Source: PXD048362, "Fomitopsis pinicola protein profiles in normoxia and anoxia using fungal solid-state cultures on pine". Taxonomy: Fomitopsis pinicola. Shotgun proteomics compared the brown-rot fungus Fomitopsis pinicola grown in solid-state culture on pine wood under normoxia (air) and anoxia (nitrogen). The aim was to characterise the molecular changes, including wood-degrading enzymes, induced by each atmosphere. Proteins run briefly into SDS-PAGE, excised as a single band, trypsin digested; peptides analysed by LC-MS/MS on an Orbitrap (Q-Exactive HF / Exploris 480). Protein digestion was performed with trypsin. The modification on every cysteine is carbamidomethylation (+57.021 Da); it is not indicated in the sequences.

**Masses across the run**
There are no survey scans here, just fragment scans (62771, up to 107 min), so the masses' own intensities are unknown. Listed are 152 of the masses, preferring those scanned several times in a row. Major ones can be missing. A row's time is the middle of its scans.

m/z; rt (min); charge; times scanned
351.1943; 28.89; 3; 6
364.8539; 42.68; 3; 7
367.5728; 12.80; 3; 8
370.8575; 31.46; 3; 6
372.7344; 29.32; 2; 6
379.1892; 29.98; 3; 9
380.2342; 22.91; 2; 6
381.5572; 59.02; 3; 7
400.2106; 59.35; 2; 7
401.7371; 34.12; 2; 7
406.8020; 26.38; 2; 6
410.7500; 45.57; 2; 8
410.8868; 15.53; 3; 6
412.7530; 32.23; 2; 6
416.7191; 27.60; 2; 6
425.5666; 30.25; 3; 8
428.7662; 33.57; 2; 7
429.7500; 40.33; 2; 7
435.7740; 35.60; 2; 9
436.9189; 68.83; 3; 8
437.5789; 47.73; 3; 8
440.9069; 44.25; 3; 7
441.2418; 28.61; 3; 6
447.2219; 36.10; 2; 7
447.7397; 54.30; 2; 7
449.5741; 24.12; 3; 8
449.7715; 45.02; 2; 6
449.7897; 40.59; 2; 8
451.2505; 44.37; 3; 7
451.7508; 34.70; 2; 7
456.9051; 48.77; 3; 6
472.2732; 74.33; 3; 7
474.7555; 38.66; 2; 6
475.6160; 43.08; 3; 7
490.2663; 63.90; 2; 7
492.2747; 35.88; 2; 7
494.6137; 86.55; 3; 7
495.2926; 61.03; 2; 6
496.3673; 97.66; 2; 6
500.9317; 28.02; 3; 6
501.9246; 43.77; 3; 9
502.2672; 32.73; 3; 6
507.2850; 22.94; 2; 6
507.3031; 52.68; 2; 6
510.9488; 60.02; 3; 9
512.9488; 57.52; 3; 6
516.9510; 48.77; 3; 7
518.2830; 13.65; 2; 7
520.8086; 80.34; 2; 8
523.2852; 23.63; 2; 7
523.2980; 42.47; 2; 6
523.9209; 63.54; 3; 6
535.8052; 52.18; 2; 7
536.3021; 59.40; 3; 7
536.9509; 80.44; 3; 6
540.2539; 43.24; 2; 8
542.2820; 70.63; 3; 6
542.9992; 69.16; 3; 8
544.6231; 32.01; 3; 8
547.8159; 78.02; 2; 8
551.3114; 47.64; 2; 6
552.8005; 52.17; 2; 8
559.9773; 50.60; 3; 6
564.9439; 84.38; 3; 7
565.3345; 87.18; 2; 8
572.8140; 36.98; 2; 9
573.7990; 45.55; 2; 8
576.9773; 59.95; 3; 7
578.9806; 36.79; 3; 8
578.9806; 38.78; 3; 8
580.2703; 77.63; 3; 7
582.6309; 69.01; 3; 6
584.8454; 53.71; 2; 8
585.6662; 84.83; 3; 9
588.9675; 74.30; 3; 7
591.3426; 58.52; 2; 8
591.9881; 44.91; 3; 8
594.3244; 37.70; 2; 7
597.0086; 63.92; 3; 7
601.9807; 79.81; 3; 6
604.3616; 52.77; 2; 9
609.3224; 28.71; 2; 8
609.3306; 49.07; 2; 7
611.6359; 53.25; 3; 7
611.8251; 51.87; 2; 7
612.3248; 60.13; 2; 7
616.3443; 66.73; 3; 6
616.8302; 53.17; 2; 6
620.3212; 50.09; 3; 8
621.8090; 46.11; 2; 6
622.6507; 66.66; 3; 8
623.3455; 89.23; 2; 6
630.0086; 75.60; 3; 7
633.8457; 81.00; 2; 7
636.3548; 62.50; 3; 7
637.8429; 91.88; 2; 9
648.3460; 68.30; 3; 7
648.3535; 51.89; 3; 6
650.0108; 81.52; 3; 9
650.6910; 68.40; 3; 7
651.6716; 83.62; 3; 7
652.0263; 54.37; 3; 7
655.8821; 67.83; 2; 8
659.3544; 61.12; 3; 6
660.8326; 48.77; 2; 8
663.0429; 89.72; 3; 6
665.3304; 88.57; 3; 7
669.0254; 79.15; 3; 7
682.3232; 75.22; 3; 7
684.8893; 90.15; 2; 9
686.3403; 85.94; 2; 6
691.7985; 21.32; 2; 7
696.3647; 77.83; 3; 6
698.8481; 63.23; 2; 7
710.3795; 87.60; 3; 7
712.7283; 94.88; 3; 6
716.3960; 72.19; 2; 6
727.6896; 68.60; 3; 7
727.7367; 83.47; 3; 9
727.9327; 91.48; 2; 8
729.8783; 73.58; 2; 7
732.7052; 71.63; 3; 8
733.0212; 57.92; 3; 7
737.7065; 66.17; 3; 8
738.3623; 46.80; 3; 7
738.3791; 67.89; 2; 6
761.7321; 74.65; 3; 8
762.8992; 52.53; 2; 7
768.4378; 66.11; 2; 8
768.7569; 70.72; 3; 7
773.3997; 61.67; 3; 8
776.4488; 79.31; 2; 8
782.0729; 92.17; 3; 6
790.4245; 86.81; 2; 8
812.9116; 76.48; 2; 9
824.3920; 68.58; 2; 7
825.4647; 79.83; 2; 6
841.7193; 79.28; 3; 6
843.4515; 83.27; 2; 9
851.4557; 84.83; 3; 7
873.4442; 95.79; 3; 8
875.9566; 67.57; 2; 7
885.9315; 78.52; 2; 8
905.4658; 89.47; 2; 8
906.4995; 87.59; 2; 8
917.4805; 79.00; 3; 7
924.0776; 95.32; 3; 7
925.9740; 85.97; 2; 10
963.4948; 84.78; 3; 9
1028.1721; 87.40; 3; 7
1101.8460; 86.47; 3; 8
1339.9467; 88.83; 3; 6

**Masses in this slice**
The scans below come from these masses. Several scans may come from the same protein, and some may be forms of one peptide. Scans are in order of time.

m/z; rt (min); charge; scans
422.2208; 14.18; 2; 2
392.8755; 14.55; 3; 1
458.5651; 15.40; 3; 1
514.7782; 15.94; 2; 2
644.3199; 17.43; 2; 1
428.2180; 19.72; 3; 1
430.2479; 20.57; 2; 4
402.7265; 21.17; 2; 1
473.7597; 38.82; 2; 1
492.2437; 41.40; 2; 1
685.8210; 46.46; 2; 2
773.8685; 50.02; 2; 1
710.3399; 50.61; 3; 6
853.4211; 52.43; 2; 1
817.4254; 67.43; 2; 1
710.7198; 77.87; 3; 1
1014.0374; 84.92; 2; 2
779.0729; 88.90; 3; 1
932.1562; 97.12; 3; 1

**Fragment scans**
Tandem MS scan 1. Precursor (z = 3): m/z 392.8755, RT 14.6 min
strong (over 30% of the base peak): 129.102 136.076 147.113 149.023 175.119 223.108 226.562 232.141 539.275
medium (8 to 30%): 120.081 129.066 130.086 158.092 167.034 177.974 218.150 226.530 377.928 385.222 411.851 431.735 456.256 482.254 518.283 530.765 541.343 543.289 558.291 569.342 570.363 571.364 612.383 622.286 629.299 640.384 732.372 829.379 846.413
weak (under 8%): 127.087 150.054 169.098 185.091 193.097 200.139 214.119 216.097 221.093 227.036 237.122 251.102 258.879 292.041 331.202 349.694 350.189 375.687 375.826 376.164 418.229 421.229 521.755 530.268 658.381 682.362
Possible peptides:
* VNTYRPVDGR [0.95]
Protein: LAG1-DNAbind-domain-containing protein (FOMPIDRAFT_136788, S8FV28, Fomitopsis schrenkii)
Fragment matches:
- immonium Y, 136.076
- y1-NH3, 158.092
- y1, 175.119
- b2, 214.119
- y2, 232.141
- y8^2, 482.254
- y9-H2O^2, 530.268
- y9-NH3^2, 530.765
- y9^2, 539.275
- y5, 543.289
- y6-NH3, 682.362

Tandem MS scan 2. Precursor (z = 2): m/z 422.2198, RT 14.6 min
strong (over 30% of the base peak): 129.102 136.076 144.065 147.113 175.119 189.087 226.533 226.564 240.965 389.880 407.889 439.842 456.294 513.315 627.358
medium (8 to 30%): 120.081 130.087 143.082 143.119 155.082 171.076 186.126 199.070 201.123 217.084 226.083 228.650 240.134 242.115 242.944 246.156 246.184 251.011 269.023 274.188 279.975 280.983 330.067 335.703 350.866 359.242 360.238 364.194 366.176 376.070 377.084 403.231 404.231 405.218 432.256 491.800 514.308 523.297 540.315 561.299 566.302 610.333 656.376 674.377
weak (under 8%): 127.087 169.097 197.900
Possible peptides:
* DTNGPIAR [0.99]
Protein: Transcription elongation factor SPT5 (FOMPIDRAFT_1035595, S8EE70, Fomitopsis schrenkii)
Fragment matches:
- y1, 175.119
- a2, 189.087
- b2-H2O, 199.070
- b2, 217.084
- y4^2, 228.650
- y2, 246.156
- y3, 359.242
- y4, 456.294
- y5, 513.315
- y6-NH3, 610.333
- y6, 627.358

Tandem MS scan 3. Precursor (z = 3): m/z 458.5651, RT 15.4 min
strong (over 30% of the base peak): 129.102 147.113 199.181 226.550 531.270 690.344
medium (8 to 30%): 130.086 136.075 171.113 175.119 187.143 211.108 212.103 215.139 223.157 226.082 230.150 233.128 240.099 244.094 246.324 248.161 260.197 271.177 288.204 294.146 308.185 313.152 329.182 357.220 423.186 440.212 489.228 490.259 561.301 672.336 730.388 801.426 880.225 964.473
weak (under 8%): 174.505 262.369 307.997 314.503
Possible peptides:
* TPNPYADGGKTPR [0.99]
Protein: Transcription elongation factor SPT5 (FOMPIDRAFT_1035595, S8EE70, Fomitopsis schrenkii)
Fragment matches:
- immonium Y, 136.075
- a2, 171.113
- y1, 175.119
- y6^2, 308.185
- b3, 313.152
- y10^2, 531.270
- y7, 730.388
- y8, 801.426
- y9, 964.473

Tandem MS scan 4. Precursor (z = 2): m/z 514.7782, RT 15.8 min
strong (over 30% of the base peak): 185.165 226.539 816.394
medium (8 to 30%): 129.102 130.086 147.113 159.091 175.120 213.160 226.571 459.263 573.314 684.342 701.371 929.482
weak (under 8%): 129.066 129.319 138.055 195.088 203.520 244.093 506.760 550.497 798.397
Possible peptides:
* VLDQNGQVR [0.99]
Protein: Transcription elongation factor SPT5 (FOMPIDRAFT_1035595, S8EE70, Fomitopsis schrenkii)
Fragment matches:
- y1, 175.120
- a2, 185.165
- b2, 213.160
- int DQ, 244.093
- y4, 459.263
- y5, 573.314
- y6-NH3, 684.342
- y6, 701.371
- y7-H2O, 798.397
- y7, 816.394
- y8, 929.482

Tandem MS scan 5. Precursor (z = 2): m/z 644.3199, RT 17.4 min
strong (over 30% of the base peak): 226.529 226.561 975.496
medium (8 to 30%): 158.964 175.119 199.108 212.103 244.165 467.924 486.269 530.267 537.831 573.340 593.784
Possible peptides:
* TPNPYTQNQPK [0.90]
Protein: Transcription elongation factor SPT5 (FOMPIDRAFT_1035595, S8EE70, Fomitopsis schrenkii)
Fragment matches:
- b2, 199.108
- y2, 244.165
- y4, 486.269
- y8, 975.496

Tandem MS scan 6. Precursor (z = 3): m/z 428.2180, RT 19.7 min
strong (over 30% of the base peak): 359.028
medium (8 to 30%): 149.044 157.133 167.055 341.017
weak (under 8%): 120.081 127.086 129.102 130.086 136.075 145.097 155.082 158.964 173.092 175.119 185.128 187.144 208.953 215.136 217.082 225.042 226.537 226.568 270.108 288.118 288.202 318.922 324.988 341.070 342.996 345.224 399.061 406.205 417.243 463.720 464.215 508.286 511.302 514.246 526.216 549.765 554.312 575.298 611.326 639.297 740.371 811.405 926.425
Possible peptides:
* AIATDAEGHELR [0.99]
Protein: Transcription elongation factor SPT5 (FOMPIDRAFT_1035595, S8EE70, Fomitopsis schrenkii)
Fragment matches:
- a2, 157.133
- y1, 175.119
- b2, 185.128
- y2, 288.202
- y7^2, 406.205
- y3, 417.243
- y8^2, 463.720
- y9^2, 514.246
- y10^2, 549.765
- y4, 554.312
- y5, 611.326
- y6, 740.371
- y7, 811.405
- y8, 926.425

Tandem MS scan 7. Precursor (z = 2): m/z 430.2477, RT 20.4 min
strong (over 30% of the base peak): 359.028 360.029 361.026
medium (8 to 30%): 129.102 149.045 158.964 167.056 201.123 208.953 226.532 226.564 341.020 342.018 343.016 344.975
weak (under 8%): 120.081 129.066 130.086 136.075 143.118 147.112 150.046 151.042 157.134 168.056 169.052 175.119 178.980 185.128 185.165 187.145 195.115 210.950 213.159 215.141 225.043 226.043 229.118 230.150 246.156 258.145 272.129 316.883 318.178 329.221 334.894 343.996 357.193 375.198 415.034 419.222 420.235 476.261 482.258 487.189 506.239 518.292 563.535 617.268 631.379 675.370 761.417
Possible peptides:
* VELVTGNK [0.90]
Protein: Transcription elongation factor SPT5 (FOMPIDRAFT_1035595, S8EE70, Fomitopsis schrenkii)
Fragment matches:
- y1-H2O, 129.102
- y1-NH3, 130.086
- y1, 147.112
- a2, 201.123
- b2, 229.118
- y3, 318.178
- y4, 419.222
- y5, 518.292
- y6, 631.379

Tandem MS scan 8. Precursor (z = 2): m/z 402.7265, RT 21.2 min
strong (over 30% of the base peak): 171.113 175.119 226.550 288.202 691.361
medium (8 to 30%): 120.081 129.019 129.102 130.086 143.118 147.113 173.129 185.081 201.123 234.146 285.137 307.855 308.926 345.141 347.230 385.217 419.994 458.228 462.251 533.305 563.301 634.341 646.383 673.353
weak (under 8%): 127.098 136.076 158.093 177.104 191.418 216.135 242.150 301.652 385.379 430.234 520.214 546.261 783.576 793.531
Possible peptides:
* LGATDLSK [0.99]
Protein: Transcription elongation factor SPT5 (FOMPIDRAFT_1035595, S8EE70, Fomitopsis schrenkii)
Fragment matches:
- y1-H2O, 129.102
- y1-NH3, 130.086
- a2, 143.118
- y1, 147.113
- b2, 171.113
- int LS-CO, 173.129
- int LS, 201.123
- y2-H2O, 216.135
- y2, 234.146
- b3, 242.150
- int GATD, 345.141
- y3, 347.230
- b5, 458.228
- y4, 462.251
- y5, 563.301
- y6, 634.341
- y7-H2O, 673.353
- y7, 691.361

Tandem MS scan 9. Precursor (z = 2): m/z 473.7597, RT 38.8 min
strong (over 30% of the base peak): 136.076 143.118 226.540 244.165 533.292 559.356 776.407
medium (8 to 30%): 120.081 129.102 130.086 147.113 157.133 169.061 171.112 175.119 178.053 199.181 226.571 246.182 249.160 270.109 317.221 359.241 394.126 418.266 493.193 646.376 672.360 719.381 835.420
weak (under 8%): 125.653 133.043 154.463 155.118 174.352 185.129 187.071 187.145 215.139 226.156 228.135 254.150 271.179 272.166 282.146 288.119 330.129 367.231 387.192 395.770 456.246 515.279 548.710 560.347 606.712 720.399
Possible peptides:
* GIGCSIALR [0.98]
Protein: NAD-binding protein (FOMPIDRAFT_134876, S8EQW0, Fomitopsis schrenkii)
Fragment matches:
- immonium C(cam), 133.043
- a2, 143.118
- b2, 171.112
- y1, 175.119
- b3, 228.135
- y2-NH3, 271.179
- y3, 359.241
- y5, 559.356
- y6, 719.381
- y7, 776.407
Probably co-isolated: EGLIDTAVK (2+, m/z 473.27): y1 147.113, b2 187.071, y2 246.182, y3 317.221, y4 418.266, y5 533.292, y6 646.376

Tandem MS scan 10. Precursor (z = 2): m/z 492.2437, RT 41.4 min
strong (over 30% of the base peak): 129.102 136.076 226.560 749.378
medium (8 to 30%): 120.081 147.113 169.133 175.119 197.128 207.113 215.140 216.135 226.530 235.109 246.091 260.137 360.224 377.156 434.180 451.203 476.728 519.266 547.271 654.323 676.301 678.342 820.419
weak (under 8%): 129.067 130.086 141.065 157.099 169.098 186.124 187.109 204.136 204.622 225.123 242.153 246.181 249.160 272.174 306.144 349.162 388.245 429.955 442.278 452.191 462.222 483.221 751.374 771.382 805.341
Possible peptides:
* YAAMQMIR [0.95]
Protein: NAD-binding protein (FOMPIDRAFT_134876, S8EQW0, Fomitopsis schrenkii)
Fragment matches:
- immonium Y, 136.076
- y1, 175.119
- a2, 207.113
- b2, 235.109
- b3, 306.144
- y5, 678.342
- y6, 749.378
- y7, 820.419

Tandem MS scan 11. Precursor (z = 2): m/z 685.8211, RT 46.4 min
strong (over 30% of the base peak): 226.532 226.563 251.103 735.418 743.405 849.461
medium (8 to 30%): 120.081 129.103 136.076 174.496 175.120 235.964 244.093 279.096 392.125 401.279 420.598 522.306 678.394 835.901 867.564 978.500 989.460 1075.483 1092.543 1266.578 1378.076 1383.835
Possible peptides:
* DYNENGGVFVTR [0.99]
Protein: Transcription elongation factor SPT5 (FOMPIDRAFT_1035595, S8EE70, Fomitopsis schrenkii)
Fragment matches:
- immonium F, 120.081
- immonium Y, 136.076
- y1, 175.120
- int NE, 244.093
- a2, 251.103
- b2, 279.096
- y4, 522.306
- y6, 678.394
- y7, 735.418
- y8, 849.461
- y9, 978.500
- y10, 1092.543

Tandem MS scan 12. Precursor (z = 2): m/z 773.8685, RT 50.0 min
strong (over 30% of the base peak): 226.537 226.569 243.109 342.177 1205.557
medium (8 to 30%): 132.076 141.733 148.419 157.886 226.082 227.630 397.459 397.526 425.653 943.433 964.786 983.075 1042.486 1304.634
Possible peptides:
* NQVYVFQNDTYR [0.90]
Protein: Transcription elongation factor SPT5 (FOMPIDRAFT_1035595, S8EE70, Fomitopsis schrenkii)
Fragment matches:
- b2-NH3, 226.082
- b2, 243.109
- b3, 342.177
- y7, 943.433
- y8, 1042.486
- y9, 1205.557
- y10, 1304.634

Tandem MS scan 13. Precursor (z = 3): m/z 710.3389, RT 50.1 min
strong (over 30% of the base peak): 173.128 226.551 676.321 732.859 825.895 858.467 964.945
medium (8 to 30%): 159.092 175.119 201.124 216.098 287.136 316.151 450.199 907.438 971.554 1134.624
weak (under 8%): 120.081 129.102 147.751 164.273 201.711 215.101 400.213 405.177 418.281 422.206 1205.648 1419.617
Possible peptides:
* TVDYWLGGNTSERYPQSR [0.90]
Protein: Beta-mannosidase B (DAEQUDRAFT_704925, A0A165SV10, Daedalea quercina)
Fragment matches:
- immonium W, 159.092
- a2, 173.128
- y1, 175.119
- b2, 201.124
- int VD, 215.101
- b3, 316.151
- y12^2, 676.321
- y13^2, 732.859
- y14^2, 825.895
- y15^2, 907.438
- y16^2, 964.945
Probably co-isolated: TNAYLPATEVSVR (2+, m/z 710.88): b2 216.098, b3 287.136, b4 450.199, y8 858.467, y9 971.554, y11 1205.648

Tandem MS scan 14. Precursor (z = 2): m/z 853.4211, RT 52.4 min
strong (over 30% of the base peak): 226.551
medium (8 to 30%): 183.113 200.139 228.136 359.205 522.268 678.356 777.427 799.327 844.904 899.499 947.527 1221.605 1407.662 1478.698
Possible peptides:
* QVADACNGLVGVYPSR [0.99]
Protein: Transcription elongation factor SPT5 (FOMPIDRAFT_1035595, S8EE70, Fomitopsis schrenkii)
Fragment matches:
- a2, 200.139
- b2, 228.136
- y3, 359.205
- y4, 522.268
- y6, 678.356
- y7, 777.427
- p-NH3^2, 844.904
- y9, 947.527
- y11, 1221.605
- y13, 1407.662
- y14, 1478.698

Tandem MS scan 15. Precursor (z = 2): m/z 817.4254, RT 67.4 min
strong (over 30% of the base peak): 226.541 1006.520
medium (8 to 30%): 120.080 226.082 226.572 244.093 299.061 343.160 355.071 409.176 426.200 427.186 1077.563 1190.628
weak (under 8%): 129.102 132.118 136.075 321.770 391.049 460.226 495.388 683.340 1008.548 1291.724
Possible peptides:
* QDVTLAPNASTELFK [0.90]
Protein: Beta-mannosidase B (DAEQUDRAFT_704925, A0A165SV10, Daedalea quercina)
Fragment matches:
- immonium F, 120.080
- y1-H2O, 129.102
- b2-H2O, 226.082
- b2, 244.093
- b3, 343.160
- b4-H2O, 426.200
- b4-NH3, 427.186
- y9, 1006.520
- y10, 1077.563
- y11, 1190.628

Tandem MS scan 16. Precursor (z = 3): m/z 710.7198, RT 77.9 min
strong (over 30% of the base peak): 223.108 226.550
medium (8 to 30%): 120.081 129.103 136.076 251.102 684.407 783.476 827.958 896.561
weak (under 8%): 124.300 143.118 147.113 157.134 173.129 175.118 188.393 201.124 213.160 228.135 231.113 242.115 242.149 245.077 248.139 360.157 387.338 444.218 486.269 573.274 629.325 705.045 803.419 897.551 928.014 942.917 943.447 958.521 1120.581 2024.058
Possible peptides:
* QFTVDELSADKLVVVRPVD [0.90]
Protein: Transcription elongation factor SPT5 (FOMPIDRAFT_1035595, S8EE70, Fomitopsis schrenkii)
Fragment matches:
- immonium F, 120.081
- a2, 248.139
- b3-NH3, 360.157
- y4, 486.269
- b5-H2O, 573.274
- y6, 684.407
- p-NH3^3, 705.045
- y7, 783.476
- y15^2, 827.958
- y8, 896.561
- y17^2, 928.014

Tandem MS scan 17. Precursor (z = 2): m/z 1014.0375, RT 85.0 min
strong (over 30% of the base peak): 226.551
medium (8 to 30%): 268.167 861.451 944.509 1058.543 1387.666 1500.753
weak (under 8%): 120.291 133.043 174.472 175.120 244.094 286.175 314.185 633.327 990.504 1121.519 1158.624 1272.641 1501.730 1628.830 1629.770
Possible peptides:
* LTALQLDDVNPTLDEITR [0.99]
Protein: Transcription elongation factor SPT5 (FOMPIDRAFT_1035595, S8EE70, Fomitopsis schrenkii)
Fragment matches:
- y1, 175.120
- b3-H2O, 268.167
- b3, 286.175
- y5, 633.327
- y8, 944.509
- y9, 1058.543
- y11, 1272.641
- y12, 1387.666
- y13, 1500.753
- y14, 1628.830

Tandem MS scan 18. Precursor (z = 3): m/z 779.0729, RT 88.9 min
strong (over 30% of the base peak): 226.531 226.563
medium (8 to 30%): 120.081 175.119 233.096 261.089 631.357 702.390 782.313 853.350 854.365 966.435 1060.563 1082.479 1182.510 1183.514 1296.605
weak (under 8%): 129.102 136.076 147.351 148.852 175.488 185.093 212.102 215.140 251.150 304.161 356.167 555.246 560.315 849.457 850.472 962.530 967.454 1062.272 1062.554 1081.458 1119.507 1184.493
Possible peptides:
* LGIVNSIFDTQSPNFAATANVR [0.90]
Protein: Transcription elongation factor SPT5 (FOMPIDRAFT_1035595, S8EE70, Fomitopsis schrenkii)
Fragment matches:
- immonium F, 120.081
- y1, 175.119
- y5, 560.315
- y6, 631.357
- y7, 702.390
- y8, 849.457
- b10, 1060.563
Probably co-isolated: EMITDLASMMEER (2+, m/z 778.34): b2 261.089, y2 304.161, y6 782.313, y7 853.350, y8 966.435, y9 1081.458, y10 1182.510

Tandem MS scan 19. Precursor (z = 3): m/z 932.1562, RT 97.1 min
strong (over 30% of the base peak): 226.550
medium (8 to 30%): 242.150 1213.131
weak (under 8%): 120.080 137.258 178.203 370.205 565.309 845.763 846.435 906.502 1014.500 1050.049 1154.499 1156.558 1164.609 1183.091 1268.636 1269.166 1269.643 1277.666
Possible peptides:
* LQQPSAAATDLQTFIRPYLDQYVR [0.90]
Protein: LAG1-DNAbind-domain-containing protein (FOMPIDRAFT_136788, S8FV28, Fomitopsis schrenkii)
Fragment matches:
- immonium F, 120.080
- b2, 242.150
- b3, 370.205
- y4, 565.309
- y14^2, 906.502
- y17^2, 1050.049
- y20^2, 1164.609
- y21^2, 1213.131
- y22-NH3^2, 1268.636

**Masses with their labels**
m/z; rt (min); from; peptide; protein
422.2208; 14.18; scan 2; DTNGPIAR; Transcription elongation factor SPT5 (S8EE70)
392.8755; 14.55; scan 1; VNTYRPVDGR; LAG1-DNAbind-domain-containing protein (S8FV28)
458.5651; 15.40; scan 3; TPNPYADGGKTPR; Transcription elongation factor SPT5 (S8EE70)
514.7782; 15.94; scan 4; VLDQNGQVR; Transcription elongation factor SPT5 (S8EE70)
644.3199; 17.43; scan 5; TPNPYTQNQPK; Transcription elongation factor SPT5 (S8EE70)
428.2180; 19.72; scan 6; AIATDAEGHELR; Transcription elongation factor SPT5 (S8EE70)
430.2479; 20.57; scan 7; VELVTGNK; Transcription elongation factor SPT5 (S8EE70)
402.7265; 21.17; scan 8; LGATDLSK; Transcription elongation factor SPT5 (S8EE70)
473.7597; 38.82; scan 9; GIGCSIALR; NAD-binding protein (S8EQW0)
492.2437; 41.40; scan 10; YAAMQMIR; NAD-binding protein (S8EQW0)
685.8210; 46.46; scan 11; DYNENGGVFVTR; Transcription elongation factor SPT5 (S8EE70)
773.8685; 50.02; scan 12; NQVYVFQNDTYR; Transcription elongation factor SPT5 (S8EE70)
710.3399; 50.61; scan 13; TVDYWLGGNTSERYPQSR; Beta-mannosidase B (A0A165SV10)
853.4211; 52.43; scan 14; QVADACNGLVGVYPSR; Transcription elongation factor SPT5 (S8EE70)
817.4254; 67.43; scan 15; QDVTLAPNASTELFK; Beta-mannosidase B (A0A165SV10)
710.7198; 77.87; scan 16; QFTVDELSADKLVVVRPVD; Transcription elongation factor SPT5 (S8EE70)
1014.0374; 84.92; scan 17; LTALQLDDVNPTLDEITR; Transcription elongation factor SPT5 (S8EE70)
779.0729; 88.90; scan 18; LGIVNSIFDTQSPNFAATANVR; Transcription elongation factor SPT5 (S8EE70)
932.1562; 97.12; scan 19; LQQPSAAATDLQTFIRPYLDQYVR; LAG1-DNAbind-domain-containing protein (S8FV28)

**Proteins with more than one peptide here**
- Scans 1 and 19: 2 peptides of LAG1-DNAbind-domain-containing protein (FOMPIDRAFT_136788, S8FV28, Fomitopsis schrenkii). These scans cover residues 200-223 and 592-601 of its 866 residues.
- Scans 2, 3, 4, 5, 6, 7, 8, 11, 12, 14, 16, 17 and 18: 13 peptides of Transcription elongation factor SPT5 (FOMPIDRAFT_1035595, S8EE70, Fomitopsis schrenkii). These scans cover residues 227-242, 357-368, 378-395, 567-575, 591-602, 634-645, 661-668, 715-730, 791-803, 837-847, 992-1013 and 1073-1091 of its 1091 residues.
- Scans 9 and 10: 2 peptides of NAD-binding protein (FOMPIDRAFT_134876, S8EQW0, Fomitopsis schrenkii). These scans cover residues 22-30 and 137-144 of its 276 residues.
- Scans 13 and 15: 2 peptides of Beta-mannosidase B (DAEQUDRAFT_704925, A0A165SV10, Daedalea quercina). These scans cover residues 543-560 and 723-737 of its 861 residues.